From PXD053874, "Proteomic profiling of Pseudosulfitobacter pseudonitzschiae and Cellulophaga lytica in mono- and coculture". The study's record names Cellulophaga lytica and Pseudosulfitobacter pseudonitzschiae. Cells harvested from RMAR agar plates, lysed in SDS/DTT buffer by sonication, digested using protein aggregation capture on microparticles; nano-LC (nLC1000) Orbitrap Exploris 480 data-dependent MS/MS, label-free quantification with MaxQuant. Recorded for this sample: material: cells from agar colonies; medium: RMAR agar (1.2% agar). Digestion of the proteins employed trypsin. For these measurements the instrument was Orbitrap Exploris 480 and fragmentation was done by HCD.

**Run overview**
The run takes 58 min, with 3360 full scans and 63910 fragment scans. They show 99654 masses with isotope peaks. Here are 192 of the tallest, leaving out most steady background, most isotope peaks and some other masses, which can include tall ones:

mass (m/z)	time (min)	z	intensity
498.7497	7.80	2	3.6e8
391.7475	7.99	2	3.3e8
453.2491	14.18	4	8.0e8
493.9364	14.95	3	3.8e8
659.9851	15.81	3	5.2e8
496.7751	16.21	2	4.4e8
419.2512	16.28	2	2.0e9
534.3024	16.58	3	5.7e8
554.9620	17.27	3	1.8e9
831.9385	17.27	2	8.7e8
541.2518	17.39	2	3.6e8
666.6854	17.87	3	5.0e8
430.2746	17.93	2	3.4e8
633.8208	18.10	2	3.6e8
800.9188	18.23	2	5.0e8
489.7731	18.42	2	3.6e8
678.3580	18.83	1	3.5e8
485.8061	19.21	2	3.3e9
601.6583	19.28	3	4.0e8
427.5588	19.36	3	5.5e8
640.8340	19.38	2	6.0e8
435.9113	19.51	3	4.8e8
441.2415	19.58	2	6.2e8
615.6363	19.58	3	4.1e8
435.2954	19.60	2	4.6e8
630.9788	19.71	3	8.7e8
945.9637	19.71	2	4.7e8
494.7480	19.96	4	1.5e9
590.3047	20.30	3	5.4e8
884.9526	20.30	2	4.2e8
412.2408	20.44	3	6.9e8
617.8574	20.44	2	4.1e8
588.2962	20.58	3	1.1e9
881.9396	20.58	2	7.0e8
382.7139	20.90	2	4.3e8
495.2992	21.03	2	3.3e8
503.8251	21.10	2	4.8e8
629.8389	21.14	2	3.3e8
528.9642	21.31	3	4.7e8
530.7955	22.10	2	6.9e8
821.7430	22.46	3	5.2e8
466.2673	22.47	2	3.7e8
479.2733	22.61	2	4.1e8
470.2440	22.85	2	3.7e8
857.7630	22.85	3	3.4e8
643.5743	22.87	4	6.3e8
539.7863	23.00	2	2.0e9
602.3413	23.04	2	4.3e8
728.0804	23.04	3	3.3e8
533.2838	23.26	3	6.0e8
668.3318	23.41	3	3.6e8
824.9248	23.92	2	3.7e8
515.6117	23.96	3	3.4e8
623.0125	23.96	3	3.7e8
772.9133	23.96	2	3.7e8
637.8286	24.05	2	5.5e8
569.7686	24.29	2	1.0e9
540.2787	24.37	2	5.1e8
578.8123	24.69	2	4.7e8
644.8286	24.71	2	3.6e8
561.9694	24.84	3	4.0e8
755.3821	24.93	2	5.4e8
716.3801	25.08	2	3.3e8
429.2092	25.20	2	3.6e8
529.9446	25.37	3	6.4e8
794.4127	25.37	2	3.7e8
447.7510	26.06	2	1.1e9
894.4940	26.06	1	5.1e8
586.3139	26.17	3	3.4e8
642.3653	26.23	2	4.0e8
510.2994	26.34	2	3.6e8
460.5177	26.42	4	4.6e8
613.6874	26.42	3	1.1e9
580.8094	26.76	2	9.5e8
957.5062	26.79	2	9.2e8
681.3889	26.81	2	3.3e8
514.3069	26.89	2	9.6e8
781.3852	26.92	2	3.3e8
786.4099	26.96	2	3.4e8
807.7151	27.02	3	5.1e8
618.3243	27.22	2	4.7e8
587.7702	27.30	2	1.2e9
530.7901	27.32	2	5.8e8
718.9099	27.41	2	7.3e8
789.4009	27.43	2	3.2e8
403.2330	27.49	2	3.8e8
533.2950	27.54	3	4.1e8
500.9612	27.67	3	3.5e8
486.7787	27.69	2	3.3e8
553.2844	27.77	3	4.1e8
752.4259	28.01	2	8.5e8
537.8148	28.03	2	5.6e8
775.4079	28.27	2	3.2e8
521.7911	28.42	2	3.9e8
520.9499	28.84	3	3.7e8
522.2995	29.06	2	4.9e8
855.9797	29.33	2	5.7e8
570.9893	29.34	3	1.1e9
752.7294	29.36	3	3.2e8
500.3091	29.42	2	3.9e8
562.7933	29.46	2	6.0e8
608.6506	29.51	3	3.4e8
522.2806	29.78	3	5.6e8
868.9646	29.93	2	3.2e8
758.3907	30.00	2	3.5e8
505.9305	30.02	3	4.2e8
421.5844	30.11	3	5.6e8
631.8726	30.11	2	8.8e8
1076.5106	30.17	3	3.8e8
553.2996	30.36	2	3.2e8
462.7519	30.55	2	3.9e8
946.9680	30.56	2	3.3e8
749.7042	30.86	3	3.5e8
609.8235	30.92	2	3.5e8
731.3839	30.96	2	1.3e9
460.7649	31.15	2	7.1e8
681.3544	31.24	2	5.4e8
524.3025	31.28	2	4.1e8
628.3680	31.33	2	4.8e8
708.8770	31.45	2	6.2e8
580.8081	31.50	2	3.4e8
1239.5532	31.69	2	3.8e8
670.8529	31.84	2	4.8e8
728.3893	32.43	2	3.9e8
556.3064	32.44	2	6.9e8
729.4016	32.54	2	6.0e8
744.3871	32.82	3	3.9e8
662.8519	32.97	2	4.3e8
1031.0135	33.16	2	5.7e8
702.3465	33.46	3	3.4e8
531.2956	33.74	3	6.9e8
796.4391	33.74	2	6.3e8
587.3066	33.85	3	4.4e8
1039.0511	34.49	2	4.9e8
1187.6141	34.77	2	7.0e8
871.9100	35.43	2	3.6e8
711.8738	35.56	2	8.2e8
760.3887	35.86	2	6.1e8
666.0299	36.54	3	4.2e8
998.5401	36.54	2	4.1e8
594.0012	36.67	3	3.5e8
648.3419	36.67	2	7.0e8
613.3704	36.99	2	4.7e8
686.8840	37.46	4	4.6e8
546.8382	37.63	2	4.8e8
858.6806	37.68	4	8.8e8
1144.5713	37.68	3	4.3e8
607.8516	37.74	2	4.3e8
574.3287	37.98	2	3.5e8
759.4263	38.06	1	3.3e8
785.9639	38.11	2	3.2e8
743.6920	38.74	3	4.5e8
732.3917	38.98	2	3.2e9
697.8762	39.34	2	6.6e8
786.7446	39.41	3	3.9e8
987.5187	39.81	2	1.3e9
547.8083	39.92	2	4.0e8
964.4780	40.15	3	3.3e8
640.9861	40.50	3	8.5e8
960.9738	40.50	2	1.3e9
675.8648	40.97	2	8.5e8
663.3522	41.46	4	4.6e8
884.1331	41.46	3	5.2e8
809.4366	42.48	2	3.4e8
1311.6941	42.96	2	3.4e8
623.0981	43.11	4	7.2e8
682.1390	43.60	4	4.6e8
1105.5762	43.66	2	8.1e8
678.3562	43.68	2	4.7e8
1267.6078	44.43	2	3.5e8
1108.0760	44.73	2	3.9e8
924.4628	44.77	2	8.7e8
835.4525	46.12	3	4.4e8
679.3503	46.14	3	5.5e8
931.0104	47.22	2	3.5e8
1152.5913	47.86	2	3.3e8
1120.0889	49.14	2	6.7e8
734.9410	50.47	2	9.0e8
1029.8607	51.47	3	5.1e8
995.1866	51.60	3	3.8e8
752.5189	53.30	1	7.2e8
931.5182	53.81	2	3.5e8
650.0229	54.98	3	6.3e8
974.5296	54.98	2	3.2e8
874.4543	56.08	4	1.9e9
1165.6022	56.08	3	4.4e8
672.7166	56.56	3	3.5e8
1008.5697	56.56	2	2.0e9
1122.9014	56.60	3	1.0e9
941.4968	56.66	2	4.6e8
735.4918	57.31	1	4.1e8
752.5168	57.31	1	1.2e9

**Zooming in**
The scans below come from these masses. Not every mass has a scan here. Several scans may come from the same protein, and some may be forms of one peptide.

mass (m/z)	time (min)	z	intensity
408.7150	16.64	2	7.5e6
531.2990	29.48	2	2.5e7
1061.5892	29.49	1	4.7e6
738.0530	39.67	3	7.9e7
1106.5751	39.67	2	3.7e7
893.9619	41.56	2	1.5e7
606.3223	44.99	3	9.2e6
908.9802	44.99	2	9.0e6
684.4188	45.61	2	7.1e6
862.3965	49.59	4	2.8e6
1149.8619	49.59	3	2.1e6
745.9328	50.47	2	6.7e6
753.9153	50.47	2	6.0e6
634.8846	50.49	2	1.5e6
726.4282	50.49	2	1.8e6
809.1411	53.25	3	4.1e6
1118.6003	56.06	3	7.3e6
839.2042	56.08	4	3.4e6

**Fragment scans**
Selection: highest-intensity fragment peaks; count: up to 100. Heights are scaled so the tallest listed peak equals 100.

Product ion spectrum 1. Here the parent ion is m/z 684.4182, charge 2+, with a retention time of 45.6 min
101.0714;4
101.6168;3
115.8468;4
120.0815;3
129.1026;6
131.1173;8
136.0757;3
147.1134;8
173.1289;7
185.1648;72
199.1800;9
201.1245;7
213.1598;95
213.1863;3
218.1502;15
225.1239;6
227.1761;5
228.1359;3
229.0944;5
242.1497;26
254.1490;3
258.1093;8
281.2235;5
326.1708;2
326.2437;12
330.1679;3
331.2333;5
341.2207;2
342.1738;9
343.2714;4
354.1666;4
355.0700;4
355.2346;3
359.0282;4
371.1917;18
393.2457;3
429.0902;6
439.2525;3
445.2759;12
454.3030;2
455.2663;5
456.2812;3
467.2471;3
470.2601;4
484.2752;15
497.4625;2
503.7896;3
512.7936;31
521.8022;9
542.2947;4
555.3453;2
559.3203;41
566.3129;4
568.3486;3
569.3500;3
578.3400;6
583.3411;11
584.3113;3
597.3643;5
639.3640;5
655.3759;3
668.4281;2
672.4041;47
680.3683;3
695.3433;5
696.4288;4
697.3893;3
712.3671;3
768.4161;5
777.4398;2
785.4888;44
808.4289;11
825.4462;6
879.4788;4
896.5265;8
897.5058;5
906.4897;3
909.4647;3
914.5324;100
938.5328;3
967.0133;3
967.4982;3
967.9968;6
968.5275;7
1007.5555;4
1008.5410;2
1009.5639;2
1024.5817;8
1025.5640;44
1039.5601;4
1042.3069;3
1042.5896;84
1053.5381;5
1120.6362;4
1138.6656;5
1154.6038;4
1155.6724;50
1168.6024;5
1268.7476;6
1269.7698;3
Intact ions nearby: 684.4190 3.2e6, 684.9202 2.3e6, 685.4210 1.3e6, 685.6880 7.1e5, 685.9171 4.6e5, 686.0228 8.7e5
Assignment: VLIQELINNIAK (99%)
Peak labels:
Q immonium 101.0714
y1-18 129.1026
y1 147.1134
a2 185.1648
int LI-28 199.1800
y2-17 201.1245
b2 213.1598
y2 218.1502
int LI 227.1761
int IN 228.1359
int NN 229.0944
int IQ 242.1497
int QE 258.1093
b3 326.2437
y3 331.2333
int LIN 341.2207
int LIQ 355.2346
int IQE 371.1917
y7^2 393.2457
y4 445.2759
b4 454.3030
int ELIN 470.2601
int LIQE 484.2752
y9-18^2 512.7936
y9^2 521.8022
y5-17 542.2947
y5 559.3203
b5-17 566.3129
y10^2 578.3400
b5 583.3411
y6-17 655.3759
y6 672.4041
b6 696.4288
y7 785.4888
y8-18 896.5265
y8-17 897.5058
y8 914.5324
y9-18 1024.5817
y9-17 1025.5640
y9 1042.5896
y10 1155.6724
y11 1268.7476

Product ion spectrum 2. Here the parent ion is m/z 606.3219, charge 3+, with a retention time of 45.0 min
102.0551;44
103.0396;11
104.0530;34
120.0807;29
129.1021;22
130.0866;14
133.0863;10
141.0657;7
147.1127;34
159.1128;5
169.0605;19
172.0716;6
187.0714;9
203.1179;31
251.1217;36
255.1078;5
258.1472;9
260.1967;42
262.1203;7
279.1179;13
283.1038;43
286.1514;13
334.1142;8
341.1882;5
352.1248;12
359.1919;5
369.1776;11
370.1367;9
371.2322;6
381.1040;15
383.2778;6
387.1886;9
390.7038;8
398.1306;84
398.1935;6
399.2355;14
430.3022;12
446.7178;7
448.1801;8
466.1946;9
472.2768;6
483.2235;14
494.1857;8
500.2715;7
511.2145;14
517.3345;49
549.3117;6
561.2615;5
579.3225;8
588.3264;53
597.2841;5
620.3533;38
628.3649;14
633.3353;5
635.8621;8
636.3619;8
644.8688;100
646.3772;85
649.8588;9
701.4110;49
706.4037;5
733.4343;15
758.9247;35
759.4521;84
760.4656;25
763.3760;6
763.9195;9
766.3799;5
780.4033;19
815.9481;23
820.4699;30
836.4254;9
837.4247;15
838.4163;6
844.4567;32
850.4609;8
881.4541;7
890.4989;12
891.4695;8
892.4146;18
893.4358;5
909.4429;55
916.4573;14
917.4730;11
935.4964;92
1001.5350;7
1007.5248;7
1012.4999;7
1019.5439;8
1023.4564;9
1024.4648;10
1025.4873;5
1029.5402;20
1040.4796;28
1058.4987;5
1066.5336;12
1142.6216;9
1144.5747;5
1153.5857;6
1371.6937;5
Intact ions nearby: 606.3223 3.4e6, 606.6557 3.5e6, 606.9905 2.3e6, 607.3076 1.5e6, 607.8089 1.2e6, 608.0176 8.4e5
Assignment: EGNDLLREMLESGIIK (99%)
Peak labels:
a1 102.0551
M immonium 104.0530
y1-18 129.1021
y1-17 130.0866
y1 147.1127
b2-18 169.0605
int GN 172.0716
b2 187.0714
int SGI 258.1472
y2 260.1967
b3-18 283.1038
int RE 286.1514
y7-18^2 371.2322
int LLR 383.2778
int LESG 387.1886
b7-18^2 390.7038
b4-18 398.1306
int LRE 399.2355
y4 430.3022
b5-18 511.2145
y5 517.3345
y10-18^2 579.3225
y10^2 588.3264
y6-18 628.3649
y11-18^2 635.8621
y11-18^2+i 636.3619
y11^2 644.8688
y6 646.3772
y12^2 701.4110
y13^2 758.9247
b7-18 780.4033
y14^2 815.9481
y15^2 844.4567
y8 890.4989
b8-18 909.4429
y9-18 1001.5350
y9 1019.5439
b9-18 1040.4796
b9 1058.4987
Probably mixed in: FMDSIANLFR [z=2] - b2 279.1179, y4 549.3117, y5 620.3533, y6 733.4343, y7 820.4699, y8 935.4964, y9 1066.5336

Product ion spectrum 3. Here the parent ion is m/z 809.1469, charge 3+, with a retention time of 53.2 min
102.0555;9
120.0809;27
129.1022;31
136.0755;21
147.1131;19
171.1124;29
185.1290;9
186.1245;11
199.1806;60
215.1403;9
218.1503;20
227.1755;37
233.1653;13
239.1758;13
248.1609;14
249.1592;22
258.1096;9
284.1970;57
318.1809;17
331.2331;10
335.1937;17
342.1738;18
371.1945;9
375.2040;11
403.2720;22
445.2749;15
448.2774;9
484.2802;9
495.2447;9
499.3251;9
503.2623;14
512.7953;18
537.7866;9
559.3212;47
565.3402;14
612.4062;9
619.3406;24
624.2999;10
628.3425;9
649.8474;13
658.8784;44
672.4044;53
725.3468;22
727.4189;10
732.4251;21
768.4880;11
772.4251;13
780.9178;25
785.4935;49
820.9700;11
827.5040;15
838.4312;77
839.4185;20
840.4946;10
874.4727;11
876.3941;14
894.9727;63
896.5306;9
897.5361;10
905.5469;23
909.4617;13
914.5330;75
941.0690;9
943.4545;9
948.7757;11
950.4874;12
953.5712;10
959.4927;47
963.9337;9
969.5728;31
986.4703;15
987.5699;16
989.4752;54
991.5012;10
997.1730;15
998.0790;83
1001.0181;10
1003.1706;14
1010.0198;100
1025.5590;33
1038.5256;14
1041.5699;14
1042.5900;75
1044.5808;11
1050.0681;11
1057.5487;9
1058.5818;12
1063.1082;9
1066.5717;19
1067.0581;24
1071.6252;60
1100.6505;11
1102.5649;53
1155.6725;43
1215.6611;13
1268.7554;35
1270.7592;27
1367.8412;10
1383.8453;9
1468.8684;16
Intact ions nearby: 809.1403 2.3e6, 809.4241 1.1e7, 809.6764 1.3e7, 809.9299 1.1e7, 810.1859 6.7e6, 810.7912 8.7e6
Against scan 1, the neutral mass is about 1057.60 Da heavier. Recurring here: scan 1's y4, y5, y6, y7, y8, y9, y10 and y11. Shifted by that mass: scan 1's b2 to 1270.7592 (b14 here), b3 to 1383.8453 (b15 here).
Assignment: IGLFGGAGVGKTVLIQELINNIAK (99%)
Peak labels:
E immonium 102.0555
F immonium 120.0809
y1-18 129.1022
y1 147.1131
b2 171.1124
int IA 185.1290
int GK 186.1245
y2 218.1503
int QE 258.1096
b3 284.1970
int GLF 318.1809
y3 331.2331
int IQE 371.1945
int GLFG 375.2040
y4 445.2749
int LIQE 484.2802
y9-18^2 512.7953
y5 559.3212
y6 672.4044
b9 772.4251
y7 785.4935
b17^2 820.9700
y15^2 827.5040
y8-18 896.5306
y8-18+i 897.5361
y17^2 905.5469
y8 914.5330
y18^2 941.0690
y19^2 969.5728
y20^2 998.0790
y9-17 1025.5590
b12-17 1041.5699
y9 1042.5900
b12 1058.5818
y21-17^2 1063.1082
y21^2 1071.6252
y10 1155.6725
y11 1268.7554
b14 1270.7592
y12 1367.8412
b15 1383.8453
y13 1468.8684
Probably mixed in: LLESDKTSDILTELDEDVRESILGNLSTK [z=4] - b2 227.1755, y2 248.1609, y3 335.1937, y4 448.2774, y6 619.3406, y7 732.4251, b9 989.4752, b10 1102.5649

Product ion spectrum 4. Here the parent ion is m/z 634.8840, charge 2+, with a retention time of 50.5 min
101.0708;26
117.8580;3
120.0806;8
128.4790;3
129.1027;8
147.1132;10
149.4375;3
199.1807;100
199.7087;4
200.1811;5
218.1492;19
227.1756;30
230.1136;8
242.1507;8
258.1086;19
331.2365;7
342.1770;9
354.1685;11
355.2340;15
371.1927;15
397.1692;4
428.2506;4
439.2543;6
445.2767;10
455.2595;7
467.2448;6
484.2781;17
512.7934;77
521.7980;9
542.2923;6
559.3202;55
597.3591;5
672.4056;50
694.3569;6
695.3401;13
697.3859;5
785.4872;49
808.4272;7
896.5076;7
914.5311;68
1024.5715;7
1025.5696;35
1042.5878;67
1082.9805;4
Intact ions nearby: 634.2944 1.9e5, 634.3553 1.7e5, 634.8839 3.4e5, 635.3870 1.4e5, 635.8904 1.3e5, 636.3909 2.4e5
Relative to scan 1, the neutral mass is about 99.07 Da lighter. Shared peaks include that scan's y3, y4, y5, y6, y7, y8, y9 and y9^2. Moved by the same mass: scan 1's b3 to 227.1756 (b2 here), b4 to 355.2340 (b3 here), b5 to 484.2781 (b4 here), b6 to 597.3591 (b5 here).
Assignment: LIQELINNIAK (99%)
Peak labels:
Q immonium 101.0708
y1-18 129.1027
y1 147.1132
a2 199.1807
y2 218.1492
b2 227.1756
int QE-28 230.1136
int IQ 242.1507
int QE 258.1086
y3 331.2365
int INN 342.1770
b3 355.2340
int IQE 371.1927
y4-17 428.2506
y4 445.2767
int LINN 455.2595
b4-17 467.2448
b4 484.2781
y9-18^2 512.7934
y9^2 521.7980
y5-17 542.2923
y5 559.3202
b5 597.3591
y6 672.4056
y7 785.4872
y8 914.5311
y9-18 1024.5715
y9-17 1025.5696
y9 1042.5878

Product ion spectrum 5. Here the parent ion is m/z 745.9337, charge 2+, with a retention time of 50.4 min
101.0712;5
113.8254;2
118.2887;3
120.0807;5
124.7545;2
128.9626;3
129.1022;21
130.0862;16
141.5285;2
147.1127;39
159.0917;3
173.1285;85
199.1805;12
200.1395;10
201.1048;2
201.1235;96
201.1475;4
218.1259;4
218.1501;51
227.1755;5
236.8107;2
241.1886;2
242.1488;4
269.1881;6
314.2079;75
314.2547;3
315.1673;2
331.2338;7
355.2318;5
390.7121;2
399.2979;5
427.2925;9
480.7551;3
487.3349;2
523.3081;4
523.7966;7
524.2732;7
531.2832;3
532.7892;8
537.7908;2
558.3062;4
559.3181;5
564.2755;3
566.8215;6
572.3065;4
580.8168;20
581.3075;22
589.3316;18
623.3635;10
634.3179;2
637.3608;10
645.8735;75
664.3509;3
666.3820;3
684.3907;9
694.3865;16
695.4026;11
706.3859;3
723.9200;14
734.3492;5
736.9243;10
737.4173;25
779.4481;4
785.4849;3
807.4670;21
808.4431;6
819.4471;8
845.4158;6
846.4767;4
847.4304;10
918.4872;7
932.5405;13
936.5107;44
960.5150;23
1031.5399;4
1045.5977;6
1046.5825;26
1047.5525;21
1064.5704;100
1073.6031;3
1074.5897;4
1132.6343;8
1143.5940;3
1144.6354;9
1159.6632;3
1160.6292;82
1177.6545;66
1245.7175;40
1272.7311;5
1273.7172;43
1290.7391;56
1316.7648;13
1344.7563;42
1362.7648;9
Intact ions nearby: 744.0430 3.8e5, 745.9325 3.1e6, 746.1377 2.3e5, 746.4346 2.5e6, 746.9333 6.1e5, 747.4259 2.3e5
Assignment: no peptide assigned

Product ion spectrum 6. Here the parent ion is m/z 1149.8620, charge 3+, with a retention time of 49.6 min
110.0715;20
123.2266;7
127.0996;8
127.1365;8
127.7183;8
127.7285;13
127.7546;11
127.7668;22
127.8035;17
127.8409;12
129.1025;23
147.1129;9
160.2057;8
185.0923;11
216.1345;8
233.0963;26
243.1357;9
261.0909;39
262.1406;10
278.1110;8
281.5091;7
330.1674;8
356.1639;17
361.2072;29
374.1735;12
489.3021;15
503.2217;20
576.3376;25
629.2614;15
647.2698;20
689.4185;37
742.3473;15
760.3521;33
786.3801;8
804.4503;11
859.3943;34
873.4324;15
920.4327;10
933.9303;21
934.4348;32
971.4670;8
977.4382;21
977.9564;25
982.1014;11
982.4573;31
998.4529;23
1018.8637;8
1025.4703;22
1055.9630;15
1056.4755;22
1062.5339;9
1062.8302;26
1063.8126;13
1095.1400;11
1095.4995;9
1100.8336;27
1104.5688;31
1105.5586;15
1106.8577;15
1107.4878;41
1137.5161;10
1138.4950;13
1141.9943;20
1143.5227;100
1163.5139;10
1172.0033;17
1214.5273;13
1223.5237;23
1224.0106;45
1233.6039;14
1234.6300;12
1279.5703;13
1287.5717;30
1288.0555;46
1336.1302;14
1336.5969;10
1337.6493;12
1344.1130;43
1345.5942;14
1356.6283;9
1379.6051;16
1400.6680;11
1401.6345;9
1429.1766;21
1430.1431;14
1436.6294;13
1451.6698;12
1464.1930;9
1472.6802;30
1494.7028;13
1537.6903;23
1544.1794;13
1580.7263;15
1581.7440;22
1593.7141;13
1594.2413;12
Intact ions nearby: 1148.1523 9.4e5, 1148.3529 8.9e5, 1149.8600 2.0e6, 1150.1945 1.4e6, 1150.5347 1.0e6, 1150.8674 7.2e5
Assignment: EMLESGIIKYGDDFMHSMEEGGWDLSKVDK as its M+1 isotope (99%)
Peak labels:
H immonium 110.0715
y1-18 129.1025
y1 147.1129
int SK 216.1345
a2 233.0963
int LE 243.1357
b2 261.0909
y2 262.1406
int LES 330.1674
b3-18 356.1639
y3 361.2072
b3 374.1735
y4 489.3021
b4 503.2217
y5 576.3376
b6-18 629.2614
b6 647.2698
y6 689.4185
b7-18 742.3473
b7 760.3521
y7 804.4503
y15^2 859.3943
b8 873.4324
b16^2 933.9303
b16^2+i 934.4348
b17^2 977.4382
y17^2 998.4529
y18^2 1055.9630
y28^3 1062.8302
y10 1104.5688
b19^2 1107.4878
y20^2 1141.9943
parent-18^3 1143.5227
b20^2 1172.0033
y21-18^2 1214.5273
y21^2 1223.5237
y11 1233.6039
y22^2 1287.5717
y23^2 1344.1130
y24^2 1400.6680
y25^2 1429.1766
b13 1451.6698
y26^2 1472.6802
y14 1580.7263

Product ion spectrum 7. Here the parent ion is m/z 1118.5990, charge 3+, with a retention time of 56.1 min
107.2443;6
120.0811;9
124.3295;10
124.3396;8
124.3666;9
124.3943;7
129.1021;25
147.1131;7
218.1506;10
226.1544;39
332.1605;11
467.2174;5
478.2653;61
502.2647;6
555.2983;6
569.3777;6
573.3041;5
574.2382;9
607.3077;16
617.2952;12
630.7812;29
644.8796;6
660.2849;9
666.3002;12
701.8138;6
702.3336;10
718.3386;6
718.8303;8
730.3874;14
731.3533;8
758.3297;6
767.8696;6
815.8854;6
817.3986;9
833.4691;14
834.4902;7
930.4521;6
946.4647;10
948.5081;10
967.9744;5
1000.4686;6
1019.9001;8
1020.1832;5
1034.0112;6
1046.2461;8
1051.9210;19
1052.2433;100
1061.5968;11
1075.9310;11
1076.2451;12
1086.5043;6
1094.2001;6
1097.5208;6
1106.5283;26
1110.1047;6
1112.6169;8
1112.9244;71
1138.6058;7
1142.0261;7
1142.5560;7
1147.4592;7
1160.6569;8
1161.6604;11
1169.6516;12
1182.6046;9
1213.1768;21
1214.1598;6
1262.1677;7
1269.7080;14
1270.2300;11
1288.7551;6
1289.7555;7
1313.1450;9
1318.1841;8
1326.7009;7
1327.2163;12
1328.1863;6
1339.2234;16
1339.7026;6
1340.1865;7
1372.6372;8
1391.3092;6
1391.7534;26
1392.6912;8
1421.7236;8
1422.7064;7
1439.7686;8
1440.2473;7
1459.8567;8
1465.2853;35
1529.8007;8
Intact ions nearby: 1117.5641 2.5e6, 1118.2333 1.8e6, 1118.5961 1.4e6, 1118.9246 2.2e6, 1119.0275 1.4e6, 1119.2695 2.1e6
Assignment: EAPKFEDLSTSTEVLFTGIKVIDLIEPYAK (90%)
Peak labels:
F immonium 120.0811
y1-18 129.1021
y1 147.1131
y2 218.1506
int PYA 332.1605
y4 478.2653
int PKFE 502.2647
b5-18 555.2983
b5 573.3041
y5 607.3077
int PKFED 617.2952
y11^2 644.8796
b13^2 718.3386
b14^2 767.8696
b15-17^2 815.8854
y7 833.4691
b8 930.4521
y8 948.5081
b18-18^2 967.9744
b9-17 1000.4686
y9 1061.5968
y20-17^2 1110.1047
parent-17^3 1112.9244
b21-17^2 1138.6058
y10 1160.6569
y10+i 1161.6604
y11 1288.7551
y11+i 1289.7555

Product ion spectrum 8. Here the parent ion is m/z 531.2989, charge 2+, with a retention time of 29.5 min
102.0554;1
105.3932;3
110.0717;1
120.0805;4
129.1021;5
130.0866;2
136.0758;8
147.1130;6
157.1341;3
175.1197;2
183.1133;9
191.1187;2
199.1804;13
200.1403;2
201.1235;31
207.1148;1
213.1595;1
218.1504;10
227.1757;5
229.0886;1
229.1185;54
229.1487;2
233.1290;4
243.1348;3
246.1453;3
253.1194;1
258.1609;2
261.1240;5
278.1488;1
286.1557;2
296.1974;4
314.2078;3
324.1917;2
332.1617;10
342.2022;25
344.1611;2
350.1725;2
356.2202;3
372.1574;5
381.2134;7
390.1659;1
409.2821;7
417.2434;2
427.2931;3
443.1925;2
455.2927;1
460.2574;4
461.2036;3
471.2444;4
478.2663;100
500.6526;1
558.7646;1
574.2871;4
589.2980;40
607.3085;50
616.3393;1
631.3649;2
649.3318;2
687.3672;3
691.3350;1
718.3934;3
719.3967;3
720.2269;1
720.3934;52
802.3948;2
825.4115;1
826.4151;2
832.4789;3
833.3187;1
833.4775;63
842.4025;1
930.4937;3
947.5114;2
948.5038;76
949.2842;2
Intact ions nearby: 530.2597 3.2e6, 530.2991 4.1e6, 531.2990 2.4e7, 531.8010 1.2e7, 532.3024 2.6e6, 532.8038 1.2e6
Relative to scan 7, the neutral mass is about 2292.19 Da lighter. The peaks in common include scan 7's y1, y2, y4, y5, y7 and y8.
Assignment: IDLIEPYAK (99%)
Peak labels:
E immonium 102.0554
y1-18 129.1021
y1-17 130.0866
Y immonium 136.0758
y1 147.1130
int LI-28 199.1804
y2-18 200.1403
a2 201.1235
y2 218.1504
int LI 227.1757
b2 229.1185
int PY-28 233.1290
int IE 243.1348
int PY 261.1240
a3 314.2078
b3-18 324.1917
int PYA 332.1617
b3 342.2022
int LIE 356.2202
int EPY-18 372.1574
y3 381.2134
int EPY 390.1659
y7^2 417.2434
y4-18 460.2574
int EPYA 461.2036
int DLIE 471.2444
y4 478.2663
y5-18 589.2980
y5 607.3085
y6 720.3934
y7 833.4775
y8-18 930.4937
y8 948.5038

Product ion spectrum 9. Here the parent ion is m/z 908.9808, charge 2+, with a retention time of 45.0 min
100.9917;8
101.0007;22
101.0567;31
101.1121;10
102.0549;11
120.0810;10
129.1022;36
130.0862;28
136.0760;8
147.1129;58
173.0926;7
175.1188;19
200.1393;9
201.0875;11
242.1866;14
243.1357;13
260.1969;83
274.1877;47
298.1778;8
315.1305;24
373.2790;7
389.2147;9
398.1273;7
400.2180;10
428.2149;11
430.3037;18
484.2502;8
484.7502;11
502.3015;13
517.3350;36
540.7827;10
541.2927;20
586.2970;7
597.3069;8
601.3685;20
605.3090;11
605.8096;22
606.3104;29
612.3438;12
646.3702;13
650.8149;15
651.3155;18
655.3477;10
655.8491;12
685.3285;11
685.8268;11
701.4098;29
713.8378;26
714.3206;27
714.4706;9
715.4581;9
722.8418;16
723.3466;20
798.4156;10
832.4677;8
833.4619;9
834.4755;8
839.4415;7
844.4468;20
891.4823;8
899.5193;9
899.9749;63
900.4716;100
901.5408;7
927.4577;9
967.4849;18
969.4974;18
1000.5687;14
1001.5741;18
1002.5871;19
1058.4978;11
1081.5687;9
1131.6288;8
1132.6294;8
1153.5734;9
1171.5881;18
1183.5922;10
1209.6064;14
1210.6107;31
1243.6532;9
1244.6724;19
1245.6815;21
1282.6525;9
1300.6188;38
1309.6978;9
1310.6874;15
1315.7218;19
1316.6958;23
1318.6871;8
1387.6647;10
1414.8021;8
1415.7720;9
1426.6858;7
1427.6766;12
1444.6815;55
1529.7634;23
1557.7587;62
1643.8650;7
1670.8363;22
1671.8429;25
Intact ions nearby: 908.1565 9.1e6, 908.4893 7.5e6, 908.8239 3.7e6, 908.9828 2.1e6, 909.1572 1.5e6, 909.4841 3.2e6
Same neutral mass as scan 2, in a different charge state and at about the same time. Shared peaks include scan 2's b9, y1, y2, y4, y5, y6, y12^2 and y15^2.
Assignment: EGNDLLREMLESGIIK (90%) or EGNDLRLEMLESGIIK (10%)
Peak labels for the leading candidate:
a1 102.0549
y1-18 129.1022
y1-17 130.0862
y1 147.1129
y2-18 242.1866
int LE 243.1357
y2 260.1969
y3 373.2790
b4-18 398.1273
y4 430.3037
y5 517.3350
b10^2 586.2970
y6 646.3702
b11^2 650.8149
b11^2+i 651.3155
b12-18^2 685.3285
b12-17^2 685.8268
y12^2 701.4098
b13-18^2 713.8378
b13-17^2 714.3206
b13^2 722.8418
b13^2+i 723.3466
b7 798.4156
y15^2 844.4468
parent-18^2 899.9749
parent-17^2 900.4716
b8 927.4577
b9 1058.4978
b10-18 1153.5734
b10 1171.5881
b11 1300.6188
b12 1387.6647
b13-18 1426.6858
b13 1444.6815
a14 1529.7634
b14 1557.7587
b15 1670.8363
b15+i 1671.8429

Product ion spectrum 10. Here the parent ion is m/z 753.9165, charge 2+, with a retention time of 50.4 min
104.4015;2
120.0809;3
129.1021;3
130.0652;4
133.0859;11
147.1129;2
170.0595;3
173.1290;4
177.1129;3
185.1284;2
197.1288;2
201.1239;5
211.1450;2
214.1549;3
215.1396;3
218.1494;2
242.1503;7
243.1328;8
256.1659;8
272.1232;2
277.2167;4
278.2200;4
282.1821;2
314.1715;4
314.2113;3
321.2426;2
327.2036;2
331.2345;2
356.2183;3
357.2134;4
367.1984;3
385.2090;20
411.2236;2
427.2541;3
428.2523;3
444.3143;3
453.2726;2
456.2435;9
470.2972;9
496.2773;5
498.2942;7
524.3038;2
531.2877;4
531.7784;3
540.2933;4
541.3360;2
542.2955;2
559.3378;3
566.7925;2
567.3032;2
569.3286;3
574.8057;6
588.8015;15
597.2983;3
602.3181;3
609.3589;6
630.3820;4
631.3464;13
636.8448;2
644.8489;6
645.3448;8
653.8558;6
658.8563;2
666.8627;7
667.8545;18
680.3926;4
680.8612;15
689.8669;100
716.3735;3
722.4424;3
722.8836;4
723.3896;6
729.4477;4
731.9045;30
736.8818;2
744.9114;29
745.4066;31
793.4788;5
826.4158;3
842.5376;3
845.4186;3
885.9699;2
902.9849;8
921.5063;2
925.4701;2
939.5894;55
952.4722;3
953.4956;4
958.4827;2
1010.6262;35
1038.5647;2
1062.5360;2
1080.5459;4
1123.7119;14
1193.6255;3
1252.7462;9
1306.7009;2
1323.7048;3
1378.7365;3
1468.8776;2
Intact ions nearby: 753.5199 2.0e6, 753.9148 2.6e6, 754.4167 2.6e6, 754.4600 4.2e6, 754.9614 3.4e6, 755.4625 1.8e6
Compared with scan 1, this peptide measures about 139.00 Da heavier. Recurring here: scan 1's y1, y2 and y3.
Assignment: TVLIQELINNIAK and a calcium ion in place of two protons (+37.947 Da), position not fixed by the fragments (70%)
Peak labels:
y1-18 129.1021
y1 147.1129
a2 173.1290
b2 201.1239
y2 218.1494
b3 314.2113
y3 331.2345
y4-17 428.2523
y5-17 542.2955
y10-17^2 588.8015
y11-18^2 644.8489
y11-17^2 645.3448
y11^2 653.8558
parent-18^2 744.9114
parent-17^2 745.4066
y8 952.4722
b9 1062.5360
y9 1080.5459
y10 1193.6255
y11 1306.7009

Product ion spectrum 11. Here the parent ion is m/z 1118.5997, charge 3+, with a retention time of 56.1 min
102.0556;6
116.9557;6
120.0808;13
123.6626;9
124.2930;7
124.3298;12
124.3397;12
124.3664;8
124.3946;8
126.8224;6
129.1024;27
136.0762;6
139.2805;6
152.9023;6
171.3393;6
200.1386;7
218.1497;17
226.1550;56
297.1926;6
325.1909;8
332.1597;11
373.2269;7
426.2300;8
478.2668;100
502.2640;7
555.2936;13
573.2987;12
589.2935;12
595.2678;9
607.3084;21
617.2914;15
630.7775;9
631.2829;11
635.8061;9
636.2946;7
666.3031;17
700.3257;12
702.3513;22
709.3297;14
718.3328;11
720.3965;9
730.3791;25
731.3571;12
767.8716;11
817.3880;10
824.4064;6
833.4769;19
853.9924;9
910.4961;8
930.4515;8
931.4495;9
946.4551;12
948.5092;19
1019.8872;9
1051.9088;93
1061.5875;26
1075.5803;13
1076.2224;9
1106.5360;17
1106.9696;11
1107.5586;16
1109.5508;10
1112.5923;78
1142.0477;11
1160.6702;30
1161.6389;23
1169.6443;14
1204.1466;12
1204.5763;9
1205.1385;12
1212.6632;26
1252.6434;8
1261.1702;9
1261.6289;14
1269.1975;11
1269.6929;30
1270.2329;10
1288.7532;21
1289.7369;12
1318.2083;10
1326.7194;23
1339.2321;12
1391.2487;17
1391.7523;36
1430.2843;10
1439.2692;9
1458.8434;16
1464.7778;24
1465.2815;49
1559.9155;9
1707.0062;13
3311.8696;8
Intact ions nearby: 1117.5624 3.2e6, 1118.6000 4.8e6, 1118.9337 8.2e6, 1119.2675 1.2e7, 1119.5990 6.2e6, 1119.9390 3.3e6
The same precursor as scan 7 and at about the same time. Shared peaks include that scan's y2, y4, y5, y7, y8, y9, y10 and y11.
Assignment: EAPKFEDLSTSTEVLFTGIKVIDLIEPYAK (99%)
Peak labels:
a1 102.0556
F immonium 120.0808
y1-18 129.1024
Y immonium 136.0762
y2-18 200.1386
y2 218.1497
int PK 226.1550
int APK 297.1926
int PYA 332.1597
b4 426.2300
y4 478.2668
int PKFE 502.2640
b5-18 555.2936
b5 573.2987
y5-18 589.2935
y5 607.3084
int PKFED 617.2914
b6 702.3513
b13-18^2 709.3297
b13^2 718.3328
y6 720.3965
int PKFEDL 730.3791
b14^2 767.8716
b7 817.3880
b15^2 824.4064
y7 833.4769
y15^2 853.9924
b8 930.4515
b8+i 931.4495
y8 948.5092
y28^3 1051.9088
y9 1061.5875
y29^3 1075.5803
parent-18^3 1112.5923
y10 1160.6702
y22-17^2 1204.1466
y22^2 1212.6632
b23-17^2 1252.6434
b23^2 1261.1702
y23^2 1269.1975
y23^2+i 1269.6929
y11 1288.7532
y24-17^2 1318.2083
y24^2 1326.7194
y25^2 1391.2487
y25^2+i 1391.7523
y13 1458.8434
y26^2 1464.7778
y26^2+i 1465.2815
y14 1559.9155
y15 1707.0062

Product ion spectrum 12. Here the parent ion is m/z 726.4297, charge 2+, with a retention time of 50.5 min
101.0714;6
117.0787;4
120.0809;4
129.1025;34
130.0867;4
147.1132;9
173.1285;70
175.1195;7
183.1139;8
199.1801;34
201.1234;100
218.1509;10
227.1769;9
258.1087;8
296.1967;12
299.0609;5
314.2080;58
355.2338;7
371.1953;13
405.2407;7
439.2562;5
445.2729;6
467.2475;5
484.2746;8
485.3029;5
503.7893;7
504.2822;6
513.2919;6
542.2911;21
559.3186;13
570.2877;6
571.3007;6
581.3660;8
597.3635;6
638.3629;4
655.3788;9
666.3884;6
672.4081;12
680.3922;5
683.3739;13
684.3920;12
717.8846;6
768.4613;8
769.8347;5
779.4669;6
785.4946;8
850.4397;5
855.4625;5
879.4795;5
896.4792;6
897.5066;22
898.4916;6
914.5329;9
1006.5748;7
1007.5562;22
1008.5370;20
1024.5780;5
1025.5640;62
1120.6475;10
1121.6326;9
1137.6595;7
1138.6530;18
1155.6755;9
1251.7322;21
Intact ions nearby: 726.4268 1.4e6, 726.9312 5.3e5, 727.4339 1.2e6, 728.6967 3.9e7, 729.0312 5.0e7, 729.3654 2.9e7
Assignment: none found

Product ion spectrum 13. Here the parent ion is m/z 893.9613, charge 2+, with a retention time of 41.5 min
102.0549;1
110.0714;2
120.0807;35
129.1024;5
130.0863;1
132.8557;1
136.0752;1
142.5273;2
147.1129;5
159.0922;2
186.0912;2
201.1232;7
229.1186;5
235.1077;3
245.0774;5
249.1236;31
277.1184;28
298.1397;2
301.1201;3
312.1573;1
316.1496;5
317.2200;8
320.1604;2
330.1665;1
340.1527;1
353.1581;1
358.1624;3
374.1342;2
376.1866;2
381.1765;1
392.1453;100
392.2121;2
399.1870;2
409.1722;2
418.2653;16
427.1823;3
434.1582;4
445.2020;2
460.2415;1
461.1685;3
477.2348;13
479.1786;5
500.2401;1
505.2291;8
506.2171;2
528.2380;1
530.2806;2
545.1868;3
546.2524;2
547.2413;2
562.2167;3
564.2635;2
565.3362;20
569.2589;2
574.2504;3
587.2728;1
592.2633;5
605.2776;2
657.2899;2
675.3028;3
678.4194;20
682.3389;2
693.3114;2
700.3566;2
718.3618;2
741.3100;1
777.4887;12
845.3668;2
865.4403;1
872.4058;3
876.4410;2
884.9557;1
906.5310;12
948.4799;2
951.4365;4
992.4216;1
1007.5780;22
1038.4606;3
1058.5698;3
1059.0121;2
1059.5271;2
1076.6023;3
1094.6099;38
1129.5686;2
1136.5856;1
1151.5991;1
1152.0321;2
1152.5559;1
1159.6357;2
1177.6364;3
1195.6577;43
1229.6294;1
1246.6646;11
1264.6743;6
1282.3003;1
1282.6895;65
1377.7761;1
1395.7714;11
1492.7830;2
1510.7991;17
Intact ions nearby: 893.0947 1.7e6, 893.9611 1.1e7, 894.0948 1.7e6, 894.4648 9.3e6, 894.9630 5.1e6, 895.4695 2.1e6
Assignment: FEDLSTSTEVLFTGIK (99%)
Peak labels:
E immonium 102.0549
F immonium 120.0807
y1-18 129.1024
y1-17 130.0863
y1 147.1129
int LS 201.1232
int DL 229.1186
int ED 245.0774
a2 249.1236
b2 277.1184
int DLS-18 298.1397
int TEV-18 312.1573
int DLS 316.1496
y3 317.2200
int TEV 330.1665
int EDL-18 340.1527
int EDL 358.1624
b3-18 374.1342
b3 392.1453
y4 418.2653
a4 477.2348
b4 505.2291
a5 564.2635
y5 565.3362
b5-18 574.2504
b5 592.2633
b6-18 675.3028
y6 678.4194
b6 693.3114
y7 777.4887
parent-18^2 884.9557
y8 906.5310
b9-18 992.4216
y9 1007.5780
y10-18 1076.6023
y10 1094.6099
y11-18 1177.6364
y11 1195.6577
y12-18 1264.6743
y12 1282.6895
y13 1395.7714
y14-18 1492.7830
y14 1510.7991

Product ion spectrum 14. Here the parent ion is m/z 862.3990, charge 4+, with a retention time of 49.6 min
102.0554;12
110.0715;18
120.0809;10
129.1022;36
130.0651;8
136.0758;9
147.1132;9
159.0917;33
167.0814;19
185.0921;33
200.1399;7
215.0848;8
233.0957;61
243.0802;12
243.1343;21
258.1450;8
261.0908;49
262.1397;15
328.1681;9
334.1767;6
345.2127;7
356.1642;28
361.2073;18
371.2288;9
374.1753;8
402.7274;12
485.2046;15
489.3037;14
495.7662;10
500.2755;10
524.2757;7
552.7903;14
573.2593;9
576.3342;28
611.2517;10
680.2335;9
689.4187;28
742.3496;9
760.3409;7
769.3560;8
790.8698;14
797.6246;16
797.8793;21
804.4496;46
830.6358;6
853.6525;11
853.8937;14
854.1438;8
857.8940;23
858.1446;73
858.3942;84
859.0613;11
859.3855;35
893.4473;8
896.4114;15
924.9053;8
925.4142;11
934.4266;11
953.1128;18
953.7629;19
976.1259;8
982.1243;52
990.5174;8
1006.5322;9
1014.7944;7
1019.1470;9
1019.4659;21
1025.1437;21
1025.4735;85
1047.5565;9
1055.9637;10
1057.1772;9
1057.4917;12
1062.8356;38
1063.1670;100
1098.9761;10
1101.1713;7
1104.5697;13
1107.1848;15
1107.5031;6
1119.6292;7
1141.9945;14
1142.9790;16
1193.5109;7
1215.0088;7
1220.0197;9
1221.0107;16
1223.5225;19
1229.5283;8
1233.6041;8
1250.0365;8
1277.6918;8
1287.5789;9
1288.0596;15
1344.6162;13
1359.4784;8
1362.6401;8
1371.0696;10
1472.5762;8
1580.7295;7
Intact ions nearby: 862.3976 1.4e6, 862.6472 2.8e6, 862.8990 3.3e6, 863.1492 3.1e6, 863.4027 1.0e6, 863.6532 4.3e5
Assignment: EMLESGIIKYGDDFMHSMEEGGWDLSKVDK (99%)
Peak labels:
a1 102.0554
H immonium 110.0715
F immonium 120.0809
y1-18 129.1022
Y immonium 136.0758
y1 147.1132
W immonium 159.0917
a2 233.0957
b2-18 243.0802
int LE 243.1343
int SGI 258.1450
b2 261.0908
y2 262.1397
y6^2 345.2127
b3-18 356.1642
y3 361.2073
int SGII 371.2288
b3 374.1753
y7^2 402.7274
b4-18 485.2046
y4 489.3037
y8^2 495.7662
y9^2 524.2757
y10^2 552.7903
y15^3 573.2593
y5 576.3342
y6 689.4187
b7-18 742.3496
b7 760.3409
y14^2 790.8698
y7 804.4496
parent-18^4 857.8940
parent-17^4 858.1446
parent-17^4+i 858.3942
y15^2 859.3855
y23^3 896.4114
y16^2 924.9053
b16-17^2 925.4142
y25^3 953.1128
y26^3 982.1243
y8 990.5174
y27^3 1025.1437
y9 1047.5565
y18^2 1055.9637
y28^3 1062.8356
y28^3+i 1063.1670
b19-17^2 1098.9761
y10 1104.5697
b19^2 1107.5031
y20^2 1141.9945
y21-17^2 1215.0088
b22-18^2 1220.0197
y21^2 1223.5225
y11 1233.6041
y22^2 1287.5789
y12 1362.6401
b24-17^2 1371.0696
y14 1580.7295
Probably mixed in: YGIISALIIDNTGAFR [z=2] - b3 334.1767, y8 893.4473, y9 1006.5322, y12 1277.6918

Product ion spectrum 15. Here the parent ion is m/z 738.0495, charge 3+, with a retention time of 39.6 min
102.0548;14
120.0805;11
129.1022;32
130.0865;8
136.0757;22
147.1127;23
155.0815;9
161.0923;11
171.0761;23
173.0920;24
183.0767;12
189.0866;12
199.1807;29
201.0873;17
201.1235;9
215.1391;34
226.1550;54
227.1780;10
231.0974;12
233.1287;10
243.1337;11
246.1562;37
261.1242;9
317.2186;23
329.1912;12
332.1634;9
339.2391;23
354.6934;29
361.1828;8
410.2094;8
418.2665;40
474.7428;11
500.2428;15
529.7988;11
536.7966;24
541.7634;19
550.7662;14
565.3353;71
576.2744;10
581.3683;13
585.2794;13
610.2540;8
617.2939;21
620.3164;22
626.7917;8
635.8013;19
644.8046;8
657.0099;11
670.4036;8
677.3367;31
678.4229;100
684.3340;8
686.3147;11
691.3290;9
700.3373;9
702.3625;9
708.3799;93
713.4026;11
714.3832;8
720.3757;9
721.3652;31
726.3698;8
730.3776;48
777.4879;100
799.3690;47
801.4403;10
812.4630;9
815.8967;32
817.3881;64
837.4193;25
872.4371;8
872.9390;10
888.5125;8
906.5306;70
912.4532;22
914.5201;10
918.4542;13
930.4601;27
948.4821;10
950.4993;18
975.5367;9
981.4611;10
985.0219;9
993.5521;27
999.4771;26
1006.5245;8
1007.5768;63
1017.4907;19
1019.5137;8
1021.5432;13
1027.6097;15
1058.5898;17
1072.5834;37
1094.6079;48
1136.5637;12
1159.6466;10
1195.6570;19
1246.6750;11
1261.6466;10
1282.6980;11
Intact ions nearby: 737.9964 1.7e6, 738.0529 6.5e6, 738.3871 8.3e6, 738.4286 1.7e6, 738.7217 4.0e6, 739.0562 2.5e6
Compared with scan 13, this peptide measures about 425.22 Da heavier. Shared peaks include scan 13's y5, y6, y7, y8, y9, y10, y11 and y12. Shifted by that mass: scan 13's b4 to 930.4601 (b8 here), b5 to 1017.4907 (b9 here).
Assignment: EAPKFEDLSTSTEVLFTGIK (99%)
Peak labels:
a1 102.0548
F immonium 120.0805
y1-18 129.1022
y1-17 130.0865
y1 147.1127
int ST-28 161.0923
int ST-18 171.0761
a2 173.0920
b2-18 183.0767
int ST 189.0866
b2 201.0873
y4-17^2 201.1235
int PK 226.1550
int TE 231.0974
y3 317.2186
y4 418.2665
b9-18^2 500.2428
b10-18^2 550.7662
y5 565.3353
int PKFED 617.2939
b12-18^2 644.8046
y6 678.4229
b6-18 684.3340
int PKFEDL 730.3776
y7 777.4879
b7-18 799.3690
b15-17^2 815.8967
y8-18 888.5125
y8 906.5306
b8-18 912.4532
b8 930.4601
b9-18 999.4771
y18^2 1006.5245
y9 1007.5768
b9 1017.4907
y10 1094.6079
y11 1195.6570
y12 1282.6980

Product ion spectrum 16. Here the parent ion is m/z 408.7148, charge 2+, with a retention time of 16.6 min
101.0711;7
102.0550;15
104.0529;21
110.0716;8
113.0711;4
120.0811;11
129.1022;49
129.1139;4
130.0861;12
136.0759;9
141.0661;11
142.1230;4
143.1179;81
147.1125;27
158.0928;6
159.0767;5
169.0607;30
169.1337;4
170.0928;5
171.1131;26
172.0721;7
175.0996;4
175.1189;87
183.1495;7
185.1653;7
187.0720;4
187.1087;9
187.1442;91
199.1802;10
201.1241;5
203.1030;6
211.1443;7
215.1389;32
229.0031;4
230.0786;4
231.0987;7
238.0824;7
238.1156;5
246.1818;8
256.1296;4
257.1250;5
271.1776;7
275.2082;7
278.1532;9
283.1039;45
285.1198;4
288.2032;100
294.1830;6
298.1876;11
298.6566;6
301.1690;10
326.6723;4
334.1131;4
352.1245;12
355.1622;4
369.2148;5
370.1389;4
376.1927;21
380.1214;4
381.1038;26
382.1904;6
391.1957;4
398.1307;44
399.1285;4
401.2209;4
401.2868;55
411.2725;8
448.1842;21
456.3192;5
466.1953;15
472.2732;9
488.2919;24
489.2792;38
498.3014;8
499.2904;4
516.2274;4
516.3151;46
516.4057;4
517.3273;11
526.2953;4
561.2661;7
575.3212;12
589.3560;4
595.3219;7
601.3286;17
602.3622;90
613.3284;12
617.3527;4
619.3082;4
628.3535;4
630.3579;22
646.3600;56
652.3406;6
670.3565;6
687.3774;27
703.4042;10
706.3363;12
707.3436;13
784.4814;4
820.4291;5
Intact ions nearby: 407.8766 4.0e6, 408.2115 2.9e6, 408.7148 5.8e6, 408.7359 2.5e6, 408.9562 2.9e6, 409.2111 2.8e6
Assignment: EGNDLLR (99%)
Peak labels:
a1 102.0550
R immonium 129.1139
y1-17 158.0928
a2 159.0767
b2-18 169.0607
y1 175.1189
b2 187.0720
y2-17 271.1776
b3-18 283.1039
y2 288.2032
b4-18 398.1307
y3 401.2868
y4-18 498.3014
y4-17 499.2904
y4 516.3151
y5-17 613.3284
y5 630.3579
y6-17 670.3565
y6 687.3774

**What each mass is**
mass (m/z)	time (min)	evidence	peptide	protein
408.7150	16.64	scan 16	EGNDLLR	atpD
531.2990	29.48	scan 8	IDLIEPYAK	atpD
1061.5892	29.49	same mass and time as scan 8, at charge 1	IDLIEPYAK	atpD
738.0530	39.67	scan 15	EAPKFEDLSTSTEVLFTGIK	atpD
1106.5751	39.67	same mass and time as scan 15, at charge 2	EAPKFEDLSTSTEVLFTGIK	atpD
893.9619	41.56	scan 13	FEDLSTSTEVLFTGIK	atpD
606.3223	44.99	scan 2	EGNDLLREMLESGIIK	atpD
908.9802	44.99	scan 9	EGNDLLREMLESGIIK	atpD
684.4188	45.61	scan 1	VLIQELINNIAK	atpD
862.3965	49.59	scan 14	EMLESGIIKYGDDFMHSMEEGGWDLSKVDK	atpD
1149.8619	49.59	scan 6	EMLESGIIKYGDDFMHSMEEGGWDLSKVDK as its M+1 isotope	atpD
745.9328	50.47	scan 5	unassigned	-
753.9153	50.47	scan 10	TVLIQELINNIAK, carrying a calcium ion in place of two protons (+37.947 Da) at an undetermined site (uncertain)	atpD, if the peptide is right
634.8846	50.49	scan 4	LIQELINNIAK	atpD
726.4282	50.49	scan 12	unassigned	-
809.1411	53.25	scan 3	IGLFGGAGVGKTVLIQELINNIAK	atpD
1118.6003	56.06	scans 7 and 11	EAPKFEDLSTSTEVLFTGIKVIDLIEPYAK	atpD
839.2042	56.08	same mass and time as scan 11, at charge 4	EAPKFEDLSTSTEVLFTGIKVIDLIEPYAK	atpD

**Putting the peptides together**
- Scans 1, 2, 3, 4, 6, 7, 8, 9, 11, 13, 14, 15 and 16: 10 peptides of ATP synthase subunit beta (atpD, F0RER9). These scans cover residues 119-148, 152-175 and 192-228 of its 502 residues. Scan 10 may belong here too.